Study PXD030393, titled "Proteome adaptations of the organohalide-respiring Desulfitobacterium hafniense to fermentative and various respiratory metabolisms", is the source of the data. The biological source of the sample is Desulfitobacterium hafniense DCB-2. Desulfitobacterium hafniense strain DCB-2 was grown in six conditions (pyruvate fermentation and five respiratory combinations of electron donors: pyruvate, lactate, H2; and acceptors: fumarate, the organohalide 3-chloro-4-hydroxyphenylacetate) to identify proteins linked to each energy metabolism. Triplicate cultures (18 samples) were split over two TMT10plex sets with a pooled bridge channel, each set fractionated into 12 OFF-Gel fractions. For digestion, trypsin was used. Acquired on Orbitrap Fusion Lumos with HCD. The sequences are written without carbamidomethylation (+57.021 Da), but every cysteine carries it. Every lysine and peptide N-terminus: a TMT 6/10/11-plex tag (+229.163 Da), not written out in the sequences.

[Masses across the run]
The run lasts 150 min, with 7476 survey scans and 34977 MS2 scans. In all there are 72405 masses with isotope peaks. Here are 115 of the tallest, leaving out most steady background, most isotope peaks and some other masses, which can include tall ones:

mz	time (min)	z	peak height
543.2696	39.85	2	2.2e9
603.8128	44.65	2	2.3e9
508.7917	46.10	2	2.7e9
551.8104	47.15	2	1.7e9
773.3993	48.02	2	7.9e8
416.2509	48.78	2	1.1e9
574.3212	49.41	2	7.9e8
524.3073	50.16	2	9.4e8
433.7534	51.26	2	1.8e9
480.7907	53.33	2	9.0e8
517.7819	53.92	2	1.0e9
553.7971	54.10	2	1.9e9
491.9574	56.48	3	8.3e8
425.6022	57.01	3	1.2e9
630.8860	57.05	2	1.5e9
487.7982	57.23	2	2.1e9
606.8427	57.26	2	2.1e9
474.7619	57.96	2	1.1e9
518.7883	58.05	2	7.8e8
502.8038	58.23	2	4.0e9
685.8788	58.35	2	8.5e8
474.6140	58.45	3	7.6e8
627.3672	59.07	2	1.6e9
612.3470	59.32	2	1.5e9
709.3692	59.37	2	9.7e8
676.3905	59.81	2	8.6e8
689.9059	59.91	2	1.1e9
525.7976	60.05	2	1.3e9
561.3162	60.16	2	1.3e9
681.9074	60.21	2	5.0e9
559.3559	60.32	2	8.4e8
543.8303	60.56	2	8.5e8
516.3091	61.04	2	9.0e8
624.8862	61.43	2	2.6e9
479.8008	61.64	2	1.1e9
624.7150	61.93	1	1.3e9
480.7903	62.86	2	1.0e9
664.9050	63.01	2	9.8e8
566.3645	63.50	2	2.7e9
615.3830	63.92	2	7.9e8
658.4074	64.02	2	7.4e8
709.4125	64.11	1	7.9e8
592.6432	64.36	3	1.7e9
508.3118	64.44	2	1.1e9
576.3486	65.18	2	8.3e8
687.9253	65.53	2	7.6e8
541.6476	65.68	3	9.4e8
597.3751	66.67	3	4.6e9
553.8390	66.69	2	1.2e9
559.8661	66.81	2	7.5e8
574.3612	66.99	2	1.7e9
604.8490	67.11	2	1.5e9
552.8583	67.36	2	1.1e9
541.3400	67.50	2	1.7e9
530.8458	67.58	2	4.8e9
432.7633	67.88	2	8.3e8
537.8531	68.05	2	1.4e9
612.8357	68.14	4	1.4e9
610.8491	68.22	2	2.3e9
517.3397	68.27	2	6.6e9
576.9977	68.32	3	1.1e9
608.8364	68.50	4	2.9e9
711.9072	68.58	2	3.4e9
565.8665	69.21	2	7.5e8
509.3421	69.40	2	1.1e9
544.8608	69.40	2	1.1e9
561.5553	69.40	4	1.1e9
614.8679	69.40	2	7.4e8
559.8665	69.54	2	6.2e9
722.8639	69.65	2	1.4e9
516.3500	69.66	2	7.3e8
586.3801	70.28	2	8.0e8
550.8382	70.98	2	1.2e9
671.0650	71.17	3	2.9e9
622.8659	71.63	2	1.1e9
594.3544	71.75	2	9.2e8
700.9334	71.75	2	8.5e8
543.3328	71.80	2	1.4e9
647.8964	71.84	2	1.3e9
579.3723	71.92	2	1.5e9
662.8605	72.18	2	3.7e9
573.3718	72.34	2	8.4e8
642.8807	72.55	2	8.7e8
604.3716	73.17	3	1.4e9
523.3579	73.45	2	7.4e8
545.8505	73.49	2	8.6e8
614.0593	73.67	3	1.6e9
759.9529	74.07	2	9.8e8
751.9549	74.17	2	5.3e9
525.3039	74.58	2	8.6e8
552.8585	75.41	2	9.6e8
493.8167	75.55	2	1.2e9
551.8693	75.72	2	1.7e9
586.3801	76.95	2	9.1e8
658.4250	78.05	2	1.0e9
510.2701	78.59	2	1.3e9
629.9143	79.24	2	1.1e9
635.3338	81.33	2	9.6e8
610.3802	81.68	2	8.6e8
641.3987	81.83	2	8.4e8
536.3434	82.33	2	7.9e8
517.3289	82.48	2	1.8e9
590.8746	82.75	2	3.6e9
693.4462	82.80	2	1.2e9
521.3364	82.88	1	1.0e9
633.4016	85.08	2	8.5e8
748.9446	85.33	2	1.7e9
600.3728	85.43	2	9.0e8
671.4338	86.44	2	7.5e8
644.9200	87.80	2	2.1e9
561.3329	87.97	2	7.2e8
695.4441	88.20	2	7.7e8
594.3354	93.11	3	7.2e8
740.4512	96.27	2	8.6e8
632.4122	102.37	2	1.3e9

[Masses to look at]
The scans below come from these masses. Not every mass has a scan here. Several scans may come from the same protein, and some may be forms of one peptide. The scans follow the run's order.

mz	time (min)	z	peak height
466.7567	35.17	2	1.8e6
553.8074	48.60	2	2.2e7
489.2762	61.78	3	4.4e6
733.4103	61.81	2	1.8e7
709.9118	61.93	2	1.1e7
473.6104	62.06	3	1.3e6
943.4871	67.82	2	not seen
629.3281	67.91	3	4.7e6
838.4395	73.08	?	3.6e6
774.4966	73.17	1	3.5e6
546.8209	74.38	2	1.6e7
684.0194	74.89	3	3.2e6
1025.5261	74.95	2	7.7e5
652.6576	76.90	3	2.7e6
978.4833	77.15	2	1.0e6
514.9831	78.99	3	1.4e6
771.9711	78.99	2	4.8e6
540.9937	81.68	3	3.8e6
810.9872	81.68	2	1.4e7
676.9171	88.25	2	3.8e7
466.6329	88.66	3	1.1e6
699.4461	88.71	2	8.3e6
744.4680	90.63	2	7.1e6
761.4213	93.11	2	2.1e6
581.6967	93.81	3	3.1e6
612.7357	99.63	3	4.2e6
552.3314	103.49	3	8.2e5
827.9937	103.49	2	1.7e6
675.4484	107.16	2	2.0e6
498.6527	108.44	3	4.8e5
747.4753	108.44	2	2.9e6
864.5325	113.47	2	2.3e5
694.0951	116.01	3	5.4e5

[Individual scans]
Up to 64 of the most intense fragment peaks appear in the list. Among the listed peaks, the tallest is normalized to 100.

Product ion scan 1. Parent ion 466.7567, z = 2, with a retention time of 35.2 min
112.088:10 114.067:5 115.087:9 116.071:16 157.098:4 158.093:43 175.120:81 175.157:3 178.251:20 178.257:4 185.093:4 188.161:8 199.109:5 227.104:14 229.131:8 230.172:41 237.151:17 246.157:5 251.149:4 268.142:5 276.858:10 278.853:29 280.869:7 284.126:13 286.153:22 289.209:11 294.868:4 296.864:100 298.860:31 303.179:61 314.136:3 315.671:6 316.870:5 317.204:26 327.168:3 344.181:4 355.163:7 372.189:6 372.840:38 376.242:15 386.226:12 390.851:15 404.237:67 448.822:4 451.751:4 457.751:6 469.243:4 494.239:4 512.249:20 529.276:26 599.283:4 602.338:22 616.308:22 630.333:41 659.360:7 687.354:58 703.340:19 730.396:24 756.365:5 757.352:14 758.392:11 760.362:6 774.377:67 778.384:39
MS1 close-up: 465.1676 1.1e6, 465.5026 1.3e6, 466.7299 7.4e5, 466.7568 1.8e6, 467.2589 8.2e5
Best hit: SSPEGAR
Confidence: 0.98
Annotation: 112.09 R-NH3 immonium, 157.10 SP-CO internal, 158.09 y1-NH3, 175.12 y1, 185.09 SP internal, 199.11 PE-CO internal, 227.10 PE internal, 229.13 y2-NH3, 230.17 intact tag, 246.16 y2, 284.13 PEG internal, 286.15 y3-NH3, 289.21 a1, 303.18 y3, 314.14 SPE internal, 317.20 b1, 355.16 PEGA internal, 376.24 a2, 386.23 b2-H2O, 404.24 b2, 457.75 precursor-H2O^2, 512.25 y5-NH3, 529.28 y5, 599.28 y6-NH3, 602.34 a4, 616.31 y6, 630.33 b4, 659.36 a5, 687.35 b5, 730.40 a6, 758.39 b6

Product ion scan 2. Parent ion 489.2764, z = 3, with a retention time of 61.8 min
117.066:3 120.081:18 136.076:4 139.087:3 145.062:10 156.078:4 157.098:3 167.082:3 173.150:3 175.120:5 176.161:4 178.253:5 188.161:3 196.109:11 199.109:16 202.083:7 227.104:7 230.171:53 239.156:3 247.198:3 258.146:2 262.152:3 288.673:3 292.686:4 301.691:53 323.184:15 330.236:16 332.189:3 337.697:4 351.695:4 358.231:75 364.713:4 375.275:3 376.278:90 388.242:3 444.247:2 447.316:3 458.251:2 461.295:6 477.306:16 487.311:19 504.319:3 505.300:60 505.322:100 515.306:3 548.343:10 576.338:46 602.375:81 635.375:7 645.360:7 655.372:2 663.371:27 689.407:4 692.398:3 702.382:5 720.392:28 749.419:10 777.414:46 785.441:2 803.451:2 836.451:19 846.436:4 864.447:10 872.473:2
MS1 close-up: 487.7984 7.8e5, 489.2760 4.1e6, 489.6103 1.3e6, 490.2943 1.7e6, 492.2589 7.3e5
Best hit: QFASGGSPQ(deam)K
Confidence: 0.99
Annotation: 117.07 SG-CO internal, 120.08 F immonium, 145.06 SG internal, 199.11 PQ(deam)-CO internal, 202.08 SGG internal, 227.10 PQ(deam) internal, 230.17 intact tag, 301.69 y3^2, 330.24 a1, 358.23 b1, 364.71 y5-H2O^2, 376.28 y1, 477.31 a2, 487.31 y2-H2O, 505.30 b2, 505.32 y2, 548.34 a3, 576.34 b3, 602.38 y3, 635.38 a4, 645.36 b4-H2O, 663.37 b4, 689.41 y4, 692.40 a5, 702.38 b5-H2O, 720.39 b5, 749.42 a6, 777.41 b6, 785.44 y6-H2O, 803.45 y6, 836.45 a7, 846.44 b7-H2O, 864.45 b7, 872.47 y7-H2O

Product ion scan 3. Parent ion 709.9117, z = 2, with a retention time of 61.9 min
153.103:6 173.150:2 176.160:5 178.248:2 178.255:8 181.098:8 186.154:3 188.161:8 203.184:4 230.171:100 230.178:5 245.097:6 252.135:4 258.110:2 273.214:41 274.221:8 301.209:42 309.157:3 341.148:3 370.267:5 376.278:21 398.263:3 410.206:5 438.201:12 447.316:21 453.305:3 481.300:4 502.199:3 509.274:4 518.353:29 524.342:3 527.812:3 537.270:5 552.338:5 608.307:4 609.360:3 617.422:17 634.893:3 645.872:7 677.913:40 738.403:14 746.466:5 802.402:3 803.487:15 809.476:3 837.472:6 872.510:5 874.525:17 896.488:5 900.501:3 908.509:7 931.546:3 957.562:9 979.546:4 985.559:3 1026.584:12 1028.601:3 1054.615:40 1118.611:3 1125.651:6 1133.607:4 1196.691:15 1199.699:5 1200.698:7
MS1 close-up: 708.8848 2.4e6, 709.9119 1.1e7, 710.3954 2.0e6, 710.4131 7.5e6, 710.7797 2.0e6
Best hit: APM(ox)AGEVAAK
Confidence: 0.99
Annotation: 230.17 intact tag, 258.11 AGE internal, 273.21 a1, 301.21 b1, 370.27 a2, 376.28 y1, 398.26 b2, 447.32 y2, 481.30 b3-CH4SO, 502.20 PM(ox)AGE internal, 518.35 y3, 552.34 b4-CH4SO, 609.36 b5-CH4SO, 617.42 y4, 677.91 precursor-CH4SO^2, 738.40 b6-CH4SO, 746.47 y5, 802.40 b6, 803.49 y6, 837.47 b7-CH4SO, 874.53 y7, 908.51 b8-CH4SO, 957.56 y8-CH4SO, 979.55 b9-CH4SO, 1054.62 y9-CH4SO, 1118.61 y9

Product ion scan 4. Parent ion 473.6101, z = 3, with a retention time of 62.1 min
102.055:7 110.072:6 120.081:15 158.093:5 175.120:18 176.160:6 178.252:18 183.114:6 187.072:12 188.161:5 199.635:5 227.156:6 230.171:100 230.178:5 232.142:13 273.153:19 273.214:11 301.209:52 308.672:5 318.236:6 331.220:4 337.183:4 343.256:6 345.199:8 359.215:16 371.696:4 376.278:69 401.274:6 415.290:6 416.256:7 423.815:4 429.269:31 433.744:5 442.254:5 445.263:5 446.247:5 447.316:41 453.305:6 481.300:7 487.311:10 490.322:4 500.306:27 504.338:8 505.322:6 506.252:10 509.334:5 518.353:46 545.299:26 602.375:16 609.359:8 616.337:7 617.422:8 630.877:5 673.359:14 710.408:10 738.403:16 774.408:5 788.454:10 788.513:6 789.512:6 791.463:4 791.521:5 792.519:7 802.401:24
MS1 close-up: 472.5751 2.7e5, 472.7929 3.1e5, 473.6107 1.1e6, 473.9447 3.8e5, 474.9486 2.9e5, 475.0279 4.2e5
The same neutral mass as scan 3, at another charge and at about the same time. Shared peaks include that scan's b1, b6, y1, y2, y3 and y4.
Best hit: APM(ox)AGEVAAK
Confidence: 0.99
Annotation: 102.06 E immonium, 230.17 intact tag, 273.21 a1, 301.21 b1, 376.28 y1, 447.32 y2, 481.30 b3-CH4SO, 518.35 y3, 545.30 b3, 609.36 b5-CH4SO, 616.34 b4, 617.42 y4, 673.36 b5, 738.40 b6-CH4SO, 774.41 a6, 802.40 b6

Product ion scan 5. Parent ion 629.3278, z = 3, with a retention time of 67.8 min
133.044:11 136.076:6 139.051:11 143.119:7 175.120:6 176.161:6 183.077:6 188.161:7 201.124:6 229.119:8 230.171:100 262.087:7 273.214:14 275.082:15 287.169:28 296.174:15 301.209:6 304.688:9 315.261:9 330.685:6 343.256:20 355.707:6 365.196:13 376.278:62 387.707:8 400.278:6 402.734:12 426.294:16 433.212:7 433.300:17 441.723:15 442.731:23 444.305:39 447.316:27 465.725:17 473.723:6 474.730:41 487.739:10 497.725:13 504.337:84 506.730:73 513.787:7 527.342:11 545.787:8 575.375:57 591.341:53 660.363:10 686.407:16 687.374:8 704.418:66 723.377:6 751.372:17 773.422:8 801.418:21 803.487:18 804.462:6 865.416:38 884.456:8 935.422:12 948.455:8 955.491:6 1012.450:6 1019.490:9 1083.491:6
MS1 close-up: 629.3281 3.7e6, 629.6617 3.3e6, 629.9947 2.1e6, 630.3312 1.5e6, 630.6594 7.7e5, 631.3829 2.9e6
Best hit: LTM(ox)CNM(ox)AVEAGAK
Confidence: 0.99
Annotation: 133.04 C(cam) immonium, 201.12 VE-CO internal, 229.12 VE internal, 230.17 intact tag, 262.09 NM(ox) internal, 275.08 CN internal, 315.26 a1, 343.26 b1, 376.28 y1, 426.29 b2-H2O, 444.31 b2, 447.32 y2, 504.34 y3, 527.34 b3-CH4SO, 575.38 y4, 591.34 b3, 686.41 y5-H2O, 687.37 b4-CH4SO, 704.42 y5, 723.38 a4, 751.37 b4, 801.42 b5-CH4SO, 803.49 y6, 865.42 b5, 948.46 b6-CH4SO, 1012.45 b6, 1019.49 b7-CH4SO, 1083.49 b7

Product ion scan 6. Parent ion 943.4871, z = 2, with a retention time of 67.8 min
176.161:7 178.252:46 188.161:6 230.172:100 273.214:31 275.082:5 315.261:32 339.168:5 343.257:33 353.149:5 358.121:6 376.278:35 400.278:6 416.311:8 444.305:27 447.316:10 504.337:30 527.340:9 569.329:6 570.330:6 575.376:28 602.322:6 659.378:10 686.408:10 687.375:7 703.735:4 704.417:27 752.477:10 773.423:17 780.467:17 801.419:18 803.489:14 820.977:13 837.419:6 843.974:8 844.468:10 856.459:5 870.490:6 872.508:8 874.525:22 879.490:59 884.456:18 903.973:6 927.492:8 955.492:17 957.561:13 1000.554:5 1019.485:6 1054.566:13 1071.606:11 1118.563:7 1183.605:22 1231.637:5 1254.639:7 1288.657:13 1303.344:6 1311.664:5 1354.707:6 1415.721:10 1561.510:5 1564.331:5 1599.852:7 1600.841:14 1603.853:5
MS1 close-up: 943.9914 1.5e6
The same neutral mass as scan 5, at another charge and at about the same time. The peaks in common include that scan's b1, b2, y1, y2, y3, y4, y5 and y6.
Best hit: LTM(ox)CNM(ox)AVEAGAK
Confidence: 0.99
Annotation: 230.17 intact tag, 315.26 a1, 343.26 b1, 376.28 y1, 416.31 a2, 444.31 b2, 447.32 y2, 504.34 y3, 527.34 b3-CH4SO, 575.38 y4, 686.41 y5-H2O, 687.38 b4-CH4SO, 704.42 y5, 801.42 b5-CH4SO, 803.49 y6, 874.53 y7, 957.56 y8-CH4SO, 1019.49 b7-CH4SO, 1071.61 y9-CH4SO, 1118.56 b8-CH4SO, 1231.64 y10-CH4SO

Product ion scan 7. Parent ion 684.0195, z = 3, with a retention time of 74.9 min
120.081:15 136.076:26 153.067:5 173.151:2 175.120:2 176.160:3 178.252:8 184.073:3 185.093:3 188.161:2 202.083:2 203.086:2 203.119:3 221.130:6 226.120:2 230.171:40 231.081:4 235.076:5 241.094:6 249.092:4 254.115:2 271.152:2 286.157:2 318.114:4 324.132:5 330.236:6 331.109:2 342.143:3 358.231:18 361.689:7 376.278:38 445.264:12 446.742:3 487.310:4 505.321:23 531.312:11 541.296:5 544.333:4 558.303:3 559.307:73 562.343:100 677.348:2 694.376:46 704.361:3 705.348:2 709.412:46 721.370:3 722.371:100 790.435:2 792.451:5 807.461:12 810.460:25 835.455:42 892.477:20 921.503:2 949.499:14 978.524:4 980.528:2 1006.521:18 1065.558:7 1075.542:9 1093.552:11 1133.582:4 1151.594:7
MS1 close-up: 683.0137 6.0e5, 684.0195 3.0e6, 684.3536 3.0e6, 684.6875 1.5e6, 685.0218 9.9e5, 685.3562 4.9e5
Best hit: QSNYIGGGSM(ox)TFGEK
Confidence: 0.99
Annotation: 120.08 F immonium, 136.08 Y immonium, 184.07 SN-H2O internal, 202.08 SN internal, 230.17 intact tag, 231.08 M(ox)T-H2O internal, 235.08 SM(ox) internal, 249.09 M(ox)T internal, 330.24 a1, 358.23 b1, 376.28 y1, 445.26 b2, 487.31 y2-H2O, 505.32 y2, 531.31 a3, 541.30 b3-H2O, 544.33 y3-H2O, 559.31 b3, 562.34 y3, 694.38 a4, 704.36 b4-H2O, 705.35 b4-NH3, 709.41 y4, 722.37 b4, 792.45 y5-H2O, 807.46 a5, 810.46 y5, 835.46 b5, 892.48 b6, 921.50 a7, 949.50 b7, 978.52 a8, 980.53 y7-CH4SO, 1006.52 b8, 1065.56 a9, 1075.54 b9-H2O, 1093.55 b9, 1151.59 y10-CH4SO

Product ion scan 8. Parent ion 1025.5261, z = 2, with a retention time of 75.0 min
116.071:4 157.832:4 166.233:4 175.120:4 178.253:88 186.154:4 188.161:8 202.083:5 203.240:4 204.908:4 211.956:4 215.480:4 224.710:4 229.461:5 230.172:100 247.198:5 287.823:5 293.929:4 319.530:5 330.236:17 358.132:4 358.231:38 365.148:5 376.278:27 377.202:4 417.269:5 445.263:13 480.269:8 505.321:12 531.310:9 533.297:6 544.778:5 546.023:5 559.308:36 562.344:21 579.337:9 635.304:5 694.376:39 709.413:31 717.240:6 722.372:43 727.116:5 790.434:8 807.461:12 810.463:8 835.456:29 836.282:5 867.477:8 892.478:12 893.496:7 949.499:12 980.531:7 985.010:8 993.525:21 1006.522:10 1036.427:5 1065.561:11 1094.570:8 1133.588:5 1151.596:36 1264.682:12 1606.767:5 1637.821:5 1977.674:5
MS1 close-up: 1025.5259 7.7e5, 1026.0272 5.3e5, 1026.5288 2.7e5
The same neutral mass as scan 7, in a different charge state and at about the same time. Shared peaks include scan 7's b6, b7, b8, y1, y2, y3, y4 and y5.
Best hit: QSNYIGGGSM(ox)TFGEK
Confidence: 0.99
Annotation: 202.08 GGS internal, 230.17 intact tag, 330.24 a1, 358.23 b1, 365.15 SNY internal, 376.28 y1, 417.27 a2, 445.26 b2, 505.32 y2, 531.31 a3, 559.31 b3, 562.34 y3, 694.38 a4, 709.41 y4, 722.37 b4, 807.46 a5, 810.46 y5, 835.46 b5, 892.48 b6, 893.50 y6-CH4SO, 949.50 b7, 980.53 y7-CH4SO, 993.53 precursor-CH4SO^2, 1006.52 b8, 1094.57 y9-CH4SO, 1151.60 y10-CH4SO, 1264.68 y11-CH4SO

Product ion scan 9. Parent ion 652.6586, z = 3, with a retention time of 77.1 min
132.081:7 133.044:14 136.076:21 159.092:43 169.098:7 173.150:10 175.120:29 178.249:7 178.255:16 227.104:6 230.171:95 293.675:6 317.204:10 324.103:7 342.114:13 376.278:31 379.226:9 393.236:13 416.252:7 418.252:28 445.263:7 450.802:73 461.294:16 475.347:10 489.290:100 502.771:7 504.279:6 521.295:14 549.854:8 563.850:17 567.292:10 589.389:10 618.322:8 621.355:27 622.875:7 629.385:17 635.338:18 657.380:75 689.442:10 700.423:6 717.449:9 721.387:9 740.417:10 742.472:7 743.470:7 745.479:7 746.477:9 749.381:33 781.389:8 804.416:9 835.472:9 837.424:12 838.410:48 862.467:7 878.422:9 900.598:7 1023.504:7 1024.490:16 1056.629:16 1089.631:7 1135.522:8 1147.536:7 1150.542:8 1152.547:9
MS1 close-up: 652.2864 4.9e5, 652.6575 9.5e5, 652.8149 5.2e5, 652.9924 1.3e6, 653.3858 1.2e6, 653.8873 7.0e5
Best hit: STAPAM(ox)QWGYNSLQ(deam)R
Confidence: 0.95
Annotation: 136.08 Y immonium, 159.09 W immonium, 175.12 y1, 230.17 intact tag, 317.20 b1, 418.25 b2, 461.29 a3, 489.29 b3, 504.28 y4, 618.32 y5, 629.39 a5, 657.38 b5, 740.42 b6-CH4SO, 781.39 y6, 804.42 b6, 838.41 y7, 1024.49 y8, 1135.52 y9-NH3, 1152.55 y9

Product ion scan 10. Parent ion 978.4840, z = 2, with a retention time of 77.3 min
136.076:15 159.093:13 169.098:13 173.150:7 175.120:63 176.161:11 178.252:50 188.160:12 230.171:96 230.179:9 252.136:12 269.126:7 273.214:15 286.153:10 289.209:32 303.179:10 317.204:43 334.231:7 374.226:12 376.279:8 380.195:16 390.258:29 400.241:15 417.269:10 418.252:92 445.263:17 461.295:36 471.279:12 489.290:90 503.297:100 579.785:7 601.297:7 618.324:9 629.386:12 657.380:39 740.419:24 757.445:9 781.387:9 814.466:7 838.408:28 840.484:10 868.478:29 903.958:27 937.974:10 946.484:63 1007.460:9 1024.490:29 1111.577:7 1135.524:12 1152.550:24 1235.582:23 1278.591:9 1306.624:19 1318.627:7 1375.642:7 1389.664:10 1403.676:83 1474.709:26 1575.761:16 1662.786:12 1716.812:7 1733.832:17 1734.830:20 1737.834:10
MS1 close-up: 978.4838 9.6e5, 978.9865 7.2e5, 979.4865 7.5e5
The same neutral mass as scan 9, in a different charge state and at about the same time. A modification may sit on another residue here, which would move the fragments between the two sites. Shared peaks include that scan's b3, b5, y1, y5, y6, y7, y8 and y9.
Best hit: STAPAM(ox)QWGYN(deam)SLQR
Confidence: 0.99
Annotation: 136.08 Y immonium, 159.09 W immonium, 169.10 AP internal, 175.12 y1, 230.17 intact tag, 286.15 y2-NH3, 289.21 a1, 303.18 y2, 317.20 b1, 390.26 a2, 400.24 b2-H2O, 418.25 b2, 461.30 a3, 471.28 b3-H2O, 489.29 b3, 503.30 y4, 601.30 y5-NH3, 618.32 y5, 629.39 a5, 657.38 b5, 740.42 b6-CH4SO, 781.39 y6, 838.41 y7, 868.48 b7-CH4SO, 946.48 precursor-CH4SO^2, 1007.46 y8-NH3, 1024.49 y8, 1111.58 b9-CH4SO, 1135.52 y9-NH3, 1152.55 y9, 1235.58 y10-CH4SO, 1306.62 y11-CH4SO, 1389.66 b11-CH4SO, 1403.68 y12-CH4SO, 1474.71 y13-CH4SO, 1575.76 y14-CH4SO

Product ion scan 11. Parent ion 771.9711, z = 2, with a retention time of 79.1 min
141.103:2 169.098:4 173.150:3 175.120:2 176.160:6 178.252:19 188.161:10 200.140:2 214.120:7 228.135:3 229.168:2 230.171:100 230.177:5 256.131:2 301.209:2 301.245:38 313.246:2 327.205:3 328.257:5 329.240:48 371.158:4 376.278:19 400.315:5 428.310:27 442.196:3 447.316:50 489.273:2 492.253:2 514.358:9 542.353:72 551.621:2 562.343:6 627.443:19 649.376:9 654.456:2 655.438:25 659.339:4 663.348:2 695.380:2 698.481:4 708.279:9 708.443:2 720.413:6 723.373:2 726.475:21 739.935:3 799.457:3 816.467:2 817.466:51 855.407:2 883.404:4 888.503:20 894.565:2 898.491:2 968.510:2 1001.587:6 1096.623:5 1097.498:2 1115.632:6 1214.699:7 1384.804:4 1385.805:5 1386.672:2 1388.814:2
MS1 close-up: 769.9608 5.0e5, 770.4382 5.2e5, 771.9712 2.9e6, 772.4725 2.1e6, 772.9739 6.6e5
Best hit: VVNIAPASDAK
Confidence: 0.99
Annotation: 141.10 AP-CO internal, 169.10 AP internal, 200.14 NI-CO internal, 214.12 VN internal, 228.14 NI internal, 230.17 intact tag, 256.13 PAS internal, 301.25 a1, 327.21 VNI internal, 329.24 b1, 371.16 PASD internal, 376.28 y1, 400.32 a2, 428.31 b2, 442.20 PASDA internal, 447.32 y2, 514.36 a3, 542.35 b3, 562.34 y3, 627.44 a4, 649.38 y4, 655.44 b4, 698.48 a5, 720.41 y5, 726.48 b5, 799.46 y6-H2O, 817.47 y6, 888.50 y7, 894.57 b7, 1001.59 y8, 1096.62 b9, 1115.63 y9, 1214.70 y10

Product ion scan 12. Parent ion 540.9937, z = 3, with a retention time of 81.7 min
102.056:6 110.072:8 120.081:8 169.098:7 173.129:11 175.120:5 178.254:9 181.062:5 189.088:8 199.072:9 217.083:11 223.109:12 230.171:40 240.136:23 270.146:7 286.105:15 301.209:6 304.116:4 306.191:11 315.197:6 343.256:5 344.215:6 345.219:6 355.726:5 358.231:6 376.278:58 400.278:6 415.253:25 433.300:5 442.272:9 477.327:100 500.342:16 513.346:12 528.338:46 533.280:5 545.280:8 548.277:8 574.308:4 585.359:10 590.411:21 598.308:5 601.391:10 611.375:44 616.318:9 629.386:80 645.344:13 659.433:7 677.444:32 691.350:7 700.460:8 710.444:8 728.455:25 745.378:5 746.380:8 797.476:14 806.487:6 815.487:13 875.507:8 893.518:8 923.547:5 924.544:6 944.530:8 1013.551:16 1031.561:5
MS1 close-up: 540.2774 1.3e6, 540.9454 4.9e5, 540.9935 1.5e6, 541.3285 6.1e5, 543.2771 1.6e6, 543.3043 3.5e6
Best hit: AGGLTVSESLTK
Confidence: 0.99
Annotation: 102.06 E immonium, 189.09 SE-CO internal, 199.07 SE-H2O internal, 217.08 SE internal, 230.17 intact tag, 286.11 SES-H2O internal, 301.21 b1, 304.12 SES internal, 358.23 b2, 376.28 y1, 415.25 b3, 477.33 y2, 500.34 a4, 528.34 b4, 590.41 y3, 601.39 a5, 611.38 b5-H2O, 629.39 b5, 659.43 y4-H2O, 677.44 y4, 700.46 a6, 710.44 b6-H2O, 728.46 b6, 797.48 b7-H2O, 806.49 y5, 815.49 b7, 875.51 y6-H2O, 893.52 y6, 944.53 b8, 1013.55 b9-H2O, 1031.56 b9

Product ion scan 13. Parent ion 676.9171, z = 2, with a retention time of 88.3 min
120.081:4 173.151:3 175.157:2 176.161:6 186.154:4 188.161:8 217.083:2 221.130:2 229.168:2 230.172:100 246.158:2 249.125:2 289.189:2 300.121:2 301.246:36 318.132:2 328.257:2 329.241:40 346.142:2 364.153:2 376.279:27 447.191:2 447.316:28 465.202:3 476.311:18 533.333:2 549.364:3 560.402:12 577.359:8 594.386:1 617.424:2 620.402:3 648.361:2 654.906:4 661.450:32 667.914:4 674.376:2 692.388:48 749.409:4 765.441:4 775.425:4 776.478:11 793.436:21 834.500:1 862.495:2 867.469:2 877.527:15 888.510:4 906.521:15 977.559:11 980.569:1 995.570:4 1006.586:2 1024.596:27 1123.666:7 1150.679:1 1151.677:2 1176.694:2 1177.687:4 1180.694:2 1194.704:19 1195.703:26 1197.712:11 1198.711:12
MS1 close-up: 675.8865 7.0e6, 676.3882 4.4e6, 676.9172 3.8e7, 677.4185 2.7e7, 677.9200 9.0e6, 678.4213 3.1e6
Best hit: VFTDTLAK
Confidence: 0.99
Annotation: 120.08 F immonium, 217.08 TD internal, 221.13 FT-CO internal, 230.17 intact tag, 249.13 FT internal, 300.12 TDT-H2O internal, 301.25 a1, 318.13 TDT internal, 329.24 b1, 346.14 FTD-H2O internal, 364.15 FTD internal, 376.28 y1, 447.32 y2, 465.20 FTDT internal, 476.31 b2, 549.36 a3, 560.40 y3, 577.36 b3, 661.45 y4, 667.91 precursor-H2O^2, 674.38 b4-H2O, 692.39 b4, 765.44 a5, 775.43 b5-H2O, 776.48 y5, 793.44 b5, 877.53 y6, 888.51 b6-H2O, 906.52 b6, 977.56 b7, 1006.59 y7-H2O, 1024.60 y7

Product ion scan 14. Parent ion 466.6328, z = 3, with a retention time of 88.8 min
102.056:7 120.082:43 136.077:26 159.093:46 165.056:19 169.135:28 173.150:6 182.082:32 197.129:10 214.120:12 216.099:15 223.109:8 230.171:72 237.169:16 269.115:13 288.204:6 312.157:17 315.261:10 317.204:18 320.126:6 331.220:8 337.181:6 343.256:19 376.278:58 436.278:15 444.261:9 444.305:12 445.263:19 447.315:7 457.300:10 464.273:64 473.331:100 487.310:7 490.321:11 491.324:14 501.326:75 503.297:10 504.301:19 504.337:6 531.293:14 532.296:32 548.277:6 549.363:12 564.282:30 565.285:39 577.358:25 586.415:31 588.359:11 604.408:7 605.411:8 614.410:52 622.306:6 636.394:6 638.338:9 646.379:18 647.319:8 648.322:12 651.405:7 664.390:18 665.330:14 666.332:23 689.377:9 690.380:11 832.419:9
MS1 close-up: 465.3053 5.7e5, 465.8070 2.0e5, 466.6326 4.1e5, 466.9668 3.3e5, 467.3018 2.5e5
Best hit: ITGIPVDPK
Confidence: 0.99
Annotation: 230.17 intact tag, 237.17 y2^2, 312.16 PVD internal, 315.26 a1, 343.26 b1, 376.28 y1, 444.31 b2, 473.33 y2, 501.33 b3, 586.42 a4, 588.36 y3, 614.41 b4

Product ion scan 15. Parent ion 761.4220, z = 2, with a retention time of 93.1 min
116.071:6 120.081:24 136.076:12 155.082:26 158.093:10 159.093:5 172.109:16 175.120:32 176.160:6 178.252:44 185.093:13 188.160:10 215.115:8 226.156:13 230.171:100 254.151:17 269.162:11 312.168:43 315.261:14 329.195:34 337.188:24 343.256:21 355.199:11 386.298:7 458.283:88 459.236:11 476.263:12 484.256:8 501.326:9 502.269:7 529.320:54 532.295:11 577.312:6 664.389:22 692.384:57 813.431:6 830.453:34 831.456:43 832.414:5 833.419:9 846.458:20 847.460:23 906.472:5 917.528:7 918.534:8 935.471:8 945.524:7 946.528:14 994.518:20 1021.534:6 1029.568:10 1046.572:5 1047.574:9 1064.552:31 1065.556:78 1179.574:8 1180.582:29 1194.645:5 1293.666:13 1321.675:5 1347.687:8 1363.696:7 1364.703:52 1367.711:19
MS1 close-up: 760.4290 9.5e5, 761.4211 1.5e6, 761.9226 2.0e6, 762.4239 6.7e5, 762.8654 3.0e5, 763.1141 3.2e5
Best hit: LDAYPGVTFPGR
Confidence: 0.99
Annotation: 120.08 F immonium, 136.08 Y immonium, 155.08 PG internal, 158.09 y1-NH3, 175.12 y1, 215.12 y2-NH3, 230.17 intact tag, 254.15 PGV internal, 312.17 y3-NH3, 315.26 a1, 329.20 y3, 343.26 b1, 355.20 PGVT internal, 458.28 b2, 459.24 y4-NH3, 476.26 y4, 501.33 a3, 502.27 PGVTF internal, 529.32 b3, 577.31 y5, 664.39 a4, 692.38 b4, 813.43 y8-NH3, 830.45 y8, 846.46 b6, 917.53 a7, 945.52 b7, 1046.57 b8, 1064.55 y10, 1179.57 y11

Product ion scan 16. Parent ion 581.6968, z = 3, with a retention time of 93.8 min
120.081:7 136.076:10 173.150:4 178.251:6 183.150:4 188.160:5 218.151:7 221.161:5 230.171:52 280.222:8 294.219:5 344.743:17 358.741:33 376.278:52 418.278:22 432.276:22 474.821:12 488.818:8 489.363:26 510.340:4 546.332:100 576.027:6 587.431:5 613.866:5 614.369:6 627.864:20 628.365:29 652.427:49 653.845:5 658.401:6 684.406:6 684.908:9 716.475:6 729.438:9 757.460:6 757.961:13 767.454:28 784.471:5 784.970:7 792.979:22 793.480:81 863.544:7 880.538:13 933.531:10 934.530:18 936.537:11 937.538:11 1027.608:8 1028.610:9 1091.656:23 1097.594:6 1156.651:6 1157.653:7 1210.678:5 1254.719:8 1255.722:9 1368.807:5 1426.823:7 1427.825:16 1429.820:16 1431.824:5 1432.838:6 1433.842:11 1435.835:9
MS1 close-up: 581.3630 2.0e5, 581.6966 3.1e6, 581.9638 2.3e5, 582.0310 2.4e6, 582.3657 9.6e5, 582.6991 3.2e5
Best hit: KEFLDYIK
Confidence: 0.99
Annotation: 120.08 F immonium, 136.08 Y immonium, 230.17 intact tag, 294.22 b1^2, 358.74 b2^2, 376.28 y1, 432.28 b3^2, 488.82 b4^2, 489.36 y2, 546.33 b5^2, 587.43 b1, 627.86 b6^2, 628.37 b6^2 iso1, 652.43 y3, 684.41 b7^2, 684.91 b7^2 iso1, 716.48 b2, 767.45 y4, 863.54 b3, 880.54 y5, 1027.61 y6, 1028.61 y6 iso1, 1091.66 b5, 1156.65 y7, 1157.65 y7 iso1, 1254.72 b6, 1255.72 b6 iso1

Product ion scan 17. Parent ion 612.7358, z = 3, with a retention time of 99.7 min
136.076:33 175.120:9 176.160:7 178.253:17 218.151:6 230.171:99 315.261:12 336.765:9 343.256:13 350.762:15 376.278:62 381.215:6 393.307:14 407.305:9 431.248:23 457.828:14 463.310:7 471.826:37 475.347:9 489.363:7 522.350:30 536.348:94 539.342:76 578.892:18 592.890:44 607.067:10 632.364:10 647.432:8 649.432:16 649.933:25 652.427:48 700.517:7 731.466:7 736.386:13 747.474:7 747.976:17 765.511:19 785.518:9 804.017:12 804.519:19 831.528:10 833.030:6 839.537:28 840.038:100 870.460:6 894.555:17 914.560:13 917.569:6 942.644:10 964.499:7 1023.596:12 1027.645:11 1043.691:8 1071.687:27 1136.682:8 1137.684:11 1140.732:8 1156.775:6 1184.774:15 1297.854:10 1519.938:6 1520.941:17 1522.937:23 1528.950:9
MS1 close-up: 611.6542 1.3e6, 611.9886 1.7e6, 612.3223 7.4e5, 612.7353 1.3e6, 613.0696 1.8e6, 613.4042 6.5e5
Best hit: LKLEEIIYK
Confidence: 0.99
Annotation: 136.08 Y immonium, 230.17 intact tag, 315.26 a1, 343.26 b1, 350.76 b2^2, 376.28 y1, 407.31 b3^2, 463.31 b4-NH3^2, 471.83 b4^2, 536.35 b5^2, 539.34 y2, 592.89 b6^2, 649.43 b7^2, 649.93 b7^2 iso1, 652.43 y3, 700.52 b2, 747.47 y8^2, 765.51 y4, 894.56 y5, 942.64 b4, 1023.60 y6, 1043.69 a5, 1071.69 b5, 1136.68 y7, 1137.68 y7 iso1, 1156.78 a6, 1184.77 b6, 1297.85 b7

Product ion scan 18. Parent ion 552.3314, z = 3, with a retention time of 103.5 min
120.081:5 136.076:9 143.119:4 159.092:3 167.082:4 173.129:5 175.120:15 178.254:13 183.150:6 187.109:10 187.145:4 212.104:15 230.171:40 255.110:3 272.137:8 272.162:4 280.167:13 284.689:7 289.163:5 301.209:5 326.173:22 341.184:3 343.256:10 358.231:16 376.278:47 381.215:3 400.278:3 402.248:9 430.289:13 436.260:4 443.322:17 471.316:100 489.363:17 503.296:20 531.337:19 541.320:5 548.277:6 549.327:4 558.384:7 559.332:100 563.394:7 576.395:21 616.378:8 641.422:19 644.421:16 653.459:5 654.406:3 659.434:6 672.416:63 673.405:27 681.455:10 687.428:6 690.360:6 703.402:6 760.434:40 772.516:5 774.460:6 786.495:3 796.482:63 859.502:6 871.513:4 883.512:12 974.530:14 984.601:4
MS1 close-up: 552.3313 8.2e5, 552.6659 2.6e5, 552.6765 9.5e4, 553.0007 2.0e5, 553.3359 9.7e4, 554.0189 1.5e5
Best hit: AGLPIDVSGLTINR
Confidence: 0.99
Annotation: 175.12 y1, 230.17 intact tag, 272.14 y2-NH3, 272.16 GLT internal, 289.16 y2, 301.21 b1, 326.17 PID internal, 358.23 b2, 402.25 y3, 443.32 a3, 471.32 b3, 503.30 y4, 616.38 y5, 653.46 a5, 673.41 y6, 681.46 b5, 760.43 y7, 796.48 b6, 859.50 y8, 974.53 y9

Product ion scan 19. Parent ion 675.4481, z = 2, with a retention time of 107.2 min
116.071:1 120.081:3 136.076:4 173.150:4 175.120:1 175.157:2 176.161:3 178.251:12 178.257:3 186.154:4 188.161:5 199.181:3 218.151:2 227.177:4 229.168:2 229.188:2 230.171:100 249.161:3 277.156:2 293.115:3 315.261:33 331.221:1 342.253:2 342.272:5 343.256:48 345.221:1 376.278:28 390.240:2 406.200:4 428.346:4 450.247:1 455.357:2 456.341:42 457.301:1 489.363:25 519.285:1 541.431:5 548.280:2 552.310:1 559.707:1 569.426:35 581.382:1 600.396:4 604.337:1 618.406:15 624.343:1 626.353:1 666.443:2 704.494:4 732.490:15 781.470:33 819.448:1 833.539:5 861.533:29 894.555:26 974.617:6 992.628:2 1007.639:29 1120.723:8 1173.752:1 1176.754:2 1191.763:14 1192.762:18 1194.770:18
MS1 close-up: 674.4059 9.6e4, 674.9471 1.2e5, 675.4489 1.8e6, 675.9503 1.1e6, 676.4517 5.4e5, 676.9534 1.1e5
Best hit: ILLYEIK
Confidence: 0.99
Annotation: 136.08 Y immonium, 199.18 LL-CO internal, 227.18 LL internal, 230.17 intact tag, 249.16 LY-CO internal, 277.16 LY internal, 293.12 YE internal, 315.26 a1, 343.26 b1, 376.28 y1, 390.24 LLY internal, 406.20 LYE internal, 428.35 a2, 456.34 b2, 489.36 y2, 519.29 LLYE internal, 541.43 a3, 569.43 b3, 600.40 y3-H2O, 618.41 y3, 666.44 precursor-H2O^2, 704.49 a4, 732.49 b4, 781.47 y4, 833.54 a5, 861.53 b5, 894.56 y5, 974.62 b6, 1007.64 y6

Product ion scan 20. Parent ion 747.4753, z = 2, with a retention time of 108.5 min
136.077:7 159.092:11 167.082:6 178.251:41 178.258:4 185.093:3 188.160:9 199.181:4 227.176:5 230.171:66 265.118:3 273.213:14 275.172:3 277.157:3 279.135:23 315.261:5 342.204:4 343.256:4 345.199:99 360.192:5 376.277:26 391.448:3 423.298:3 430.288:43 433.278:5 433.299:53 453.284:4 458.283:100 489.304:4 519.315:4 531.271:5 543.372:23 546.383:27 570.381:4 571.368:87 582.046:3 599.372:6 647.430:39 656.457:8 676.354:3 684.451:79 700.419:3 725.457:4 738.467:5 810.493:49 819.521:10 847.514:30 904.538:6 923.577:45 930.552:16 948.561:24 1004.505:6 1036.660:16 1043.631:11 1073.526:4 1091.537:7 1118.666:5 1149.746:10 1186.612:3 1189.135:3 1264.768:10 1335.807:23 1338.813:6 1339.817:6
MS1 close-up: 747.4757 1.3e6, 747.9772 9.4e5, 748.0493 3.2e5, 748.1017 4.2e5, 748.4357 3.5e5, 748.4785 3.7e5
Best hit: DLILYTIGK
Confidence: 0.99
Annotation: 136.08 Y immonium, 199.18 LI-CO internal, 227.18 LI internal, 230.17 intact tag, 265.12 YT internal, 277.16 LY internal, 345.20 b1, 376.28 y1, 430.29 a2, 433.30 y2, 453.28 y6-H2O^2, 458.28 b2, 543.37 a3, 546.38 y3, 571.37 b3, 647.43 y4, 656.46 a4, 684.45 b4, 738.47 precursor-H2O^2, 810.49 y5, 819.52 a5, 847.51 b5, 923.58 y6, 930.55 b6-H2O, 948.56 b6, 1036.66 y7, 1043.63 b7-H2O, 1118.67 b8, 1149.75 y8

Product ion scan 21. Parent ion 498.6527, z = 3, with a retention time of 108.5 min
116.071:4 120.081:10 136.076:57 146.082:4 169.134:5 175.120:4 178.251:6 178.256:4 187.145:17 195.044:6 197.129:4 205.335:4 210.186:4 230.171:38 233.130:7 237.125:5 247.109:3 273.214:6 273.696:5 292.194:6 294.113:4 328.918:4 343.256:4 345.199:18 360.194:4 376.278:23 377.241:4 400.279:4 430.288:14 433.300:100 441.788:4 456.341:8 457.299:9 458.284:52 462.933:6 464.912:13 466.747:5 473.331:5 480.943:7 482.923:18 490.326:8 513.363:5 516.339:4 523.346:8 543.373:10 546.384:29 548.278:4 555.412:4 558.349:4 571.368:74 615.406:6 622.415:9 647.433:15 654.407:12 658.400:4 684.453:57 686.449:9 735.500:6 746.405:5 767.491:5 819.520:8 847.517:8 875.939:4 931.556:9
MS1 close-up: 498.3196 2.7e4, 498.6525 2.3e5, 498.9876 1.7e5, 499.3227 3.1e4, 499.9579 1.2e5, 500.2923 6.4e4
The same neutral mass as scan 20, in a different charge state and at about the same time. Recurring here: scan 20's b2, b3, b4, b5, y1, y2, y3 and y4.
Best hit: DLILYTIGK
Confidence: 0.99
Annotation: 136.08 Y immonium, 230.17 intact tag, 273.70 y3^2, 345.20 b1, 376.28 y1, 430.29 a2, 433.30 y2, 458.28 b2, 543.37 a3, 546.38 y3, 571.37 b3, 647.43 y4, 684.45 b4, 819.52 a5, 847.52 b5

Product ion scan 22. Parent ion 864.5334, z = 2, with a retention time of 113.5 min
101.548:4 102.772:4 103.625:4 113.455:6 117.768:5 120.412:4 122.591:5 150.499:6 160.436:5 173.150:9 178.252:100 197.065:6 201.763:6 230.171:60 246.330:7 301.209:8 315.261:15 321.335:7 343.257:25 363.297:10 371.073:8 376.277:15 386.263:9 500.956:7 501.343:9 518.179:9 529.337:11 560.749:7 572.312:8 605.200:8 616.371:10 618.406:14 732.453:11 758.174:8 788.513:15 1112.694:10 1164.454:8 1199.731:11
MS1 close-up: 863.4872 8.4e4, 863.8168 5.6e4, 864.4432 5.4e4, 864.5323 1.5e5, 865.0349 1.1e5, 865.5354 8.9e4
Best hit: LWSPNLAVLEK
Confidence: 0.80
Annotation: 230.17 intact tag, 315.26 a1, 343.26 b1, 376.28 y1, 501.34 a2, 529.34 b2, 616.37 b3, 618.41 y3, 788.51 y5, 1112.69 y8, 1199.73 y9

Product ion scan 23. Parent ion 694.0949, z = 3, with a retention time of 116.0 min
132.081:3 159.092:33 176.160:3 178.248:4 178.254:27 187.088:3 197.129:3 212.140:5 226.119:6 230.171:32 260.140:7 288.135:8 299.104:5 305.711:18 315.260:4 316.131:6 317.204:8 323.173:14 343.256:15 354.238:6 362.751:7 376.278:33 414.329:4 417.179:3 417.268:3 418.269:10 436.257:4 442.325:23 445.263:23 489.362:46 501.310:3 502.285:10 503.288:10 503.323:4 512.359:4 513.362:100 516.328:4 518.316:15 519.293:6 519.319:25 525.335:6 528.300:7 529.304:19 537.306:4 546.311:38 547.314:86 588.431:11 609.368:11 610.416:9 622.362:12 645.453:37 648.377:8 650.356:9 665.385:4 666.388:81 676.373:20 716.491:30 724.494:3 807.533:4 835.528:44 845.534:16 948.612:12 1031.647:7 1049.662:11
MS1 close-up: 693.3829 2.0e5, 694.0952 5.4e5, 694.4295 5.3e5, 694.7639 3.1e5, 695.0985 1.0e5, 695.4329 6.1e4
Best hit: LVAPPQITWEAGVLK
Confidence: 0.99
Annotation: 159.09 W immonium, 226.12 PQ internal, 230.17 intact tag, 260.14 TW-CO internal, 288.14 TW internal, 315.26 a1, 316.13 WE internal, 323.17 PPQ internal, 343.26 b1, 376.28 y1, 414.33 a2, 417.18 TWE internal, 436.26 PPQI internal, 442.33 b2, 489.36 y2, 513.36 b3, 537.31 PPQIT internal, 588.43 y3, 610.42 b4, 645.45 y4, 716.49 y5, 807.53 a6, 835.53 b6, 845.53 y6, 948.61 b7, 1031.65 b8-H2O, 1049.66 b8

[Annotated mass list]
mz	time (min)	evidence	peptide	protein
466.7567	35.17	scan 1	SSPEGAR	aspS
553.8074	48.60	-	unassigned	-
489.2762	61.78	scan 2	QFASGGSPQ(deam)K	rpsL
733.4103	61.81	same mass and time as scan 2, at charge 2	QFASGGSPQ(deam)K	rpsL
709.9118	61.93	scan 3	APM(ox)AGEVAAK	Secretion protein HlyD family protein (B8FRD8)
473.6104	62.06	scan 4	APM(ox)AGEVAAK	Secretion protein HlyD family protein (B8FRD8)
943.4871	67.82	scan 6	LTM(ox)CNM(ox)AVEAGAK	leuC
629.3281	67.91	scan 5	LTM(ox)CNM(ox)AVEAGAK	leuC
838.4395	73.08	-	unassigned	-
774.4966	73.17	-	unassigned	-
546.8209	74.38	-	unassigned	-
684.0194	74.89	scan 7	QSNYIGGGSM(ox)TFGEK	Uncharacterized protein (B8G0S6)
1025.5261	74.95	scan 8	QSNYIGGGSM(ox)TFGEK	Uncharacterized protein (B8G0S6)
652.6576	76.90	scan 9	STAPAM(ox)QWGYNSLQ(deam)R	rpsL
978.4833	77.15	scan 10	STAPAM(ox)QWGYN(deam)SLQR	rpsL
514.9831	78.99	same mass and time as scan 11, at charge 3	VVNIAPASDAK	Secretion protein HlyD family protein (B8FRD8)
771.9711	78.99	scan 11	VVNIAPASDAK	Secretion protein HlyD family protein (B8FRD8)
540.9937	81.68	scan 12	AGGLTVSESLTK	Monogalactosyldiacylglycerol synthase (B8FVI2)
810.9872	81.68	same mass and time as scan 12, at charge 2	AGGLTVSESLTK	Monogalactosyldiacylglycerol synthase (B8FVI2)
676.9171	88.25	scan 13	VFTDTLAK	aspS
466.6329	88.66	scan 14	ITGIPVDPK	Monogalactosyldiacylglycerol synthase (B8FVI2)
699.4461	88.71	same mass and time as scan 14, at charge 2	ITGIPVDPK	Monogalactosyldiacylglycerol synthase (B8FVI2)
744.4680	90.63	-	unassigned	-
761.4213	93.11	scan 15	LDAYPGVTFPGR	Secretion protein HlyD family protein (B8FRD8)
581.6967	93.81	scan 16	KEFLDYIK	Monogalactosyldiacylglycerol synthase (B8FVI2)
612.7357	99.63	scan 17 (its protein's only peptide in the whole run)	LKLEEIIYK	Nitroreductase (B8FY97) (rests on one peptide)
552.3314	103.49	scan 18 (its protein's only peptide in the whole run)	AGLPIDVSGLTINR	Acetyl-CoA acetyltransferase (B8FWN4) (rests on one peptide)
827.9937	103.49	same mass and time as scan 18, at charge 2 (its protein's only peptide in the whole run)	AGLPIDVSGLTINR	Acetyl-CoA acetyltransferase (B8FWN4) (rests on one peptide)
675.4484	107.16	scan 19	ILLYEIK	AAA ATPase (B8FRF3)
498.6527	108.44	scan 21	DLILYTIGK	leuC
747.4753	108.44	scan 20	DLILYTIGK	leuC
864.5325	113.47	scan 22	LWSPNLAVLEK (uncertain)	AAA ATPase (B8FRF3), if the peptide is right
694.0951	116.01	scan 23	LVAPPQITWEAGVLK	Uncharacterized protein (B8G0S6)

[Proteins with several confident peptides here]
- Scans 1 and 13: 2 peptides of Aspartate--tRNA(Asp/Asn) ligase (aspS, B8FQR6). These scans cover residues 173-179 and 312-319 of its 592 residues.
- Scans 2, 9 and 10: 2 peptides of Small ribosomal subunit protein uS12 (rpsL, B8G1W1). These scans cover residues 19-33 and 35-44 of its 140 residues.
- Scans 3, 4, 11 and 15: 3 peptides of Secretion protein HlyD family protein (Dhaf_2016, B8FRD8). These scans cover residues 159-170, 412-421 and 479-489 of its 517 residues.
- Scans 5, 6, 20 and 21: 2 peptides of 3-isopropylmalate dehydratase large subunit (leuC, Q24XT4). These scans cover residues 178-186 and 213-225 of its 421 residues.
- Scans 7, 8 and 23: 2 peptides of Uncharacterized protein (Dhaf_0277, B8G0S6). These scans cover residues 169-183 and 211-225 of its 251 residues.
- Scans 12, 14 and 16: 3 peptides of Monogalactosyldiacylglycerol synthase (Dhaf_4379, B8FVI2). These scans cover residues 95-102, 177-185 and 283-294 of its 372 residues.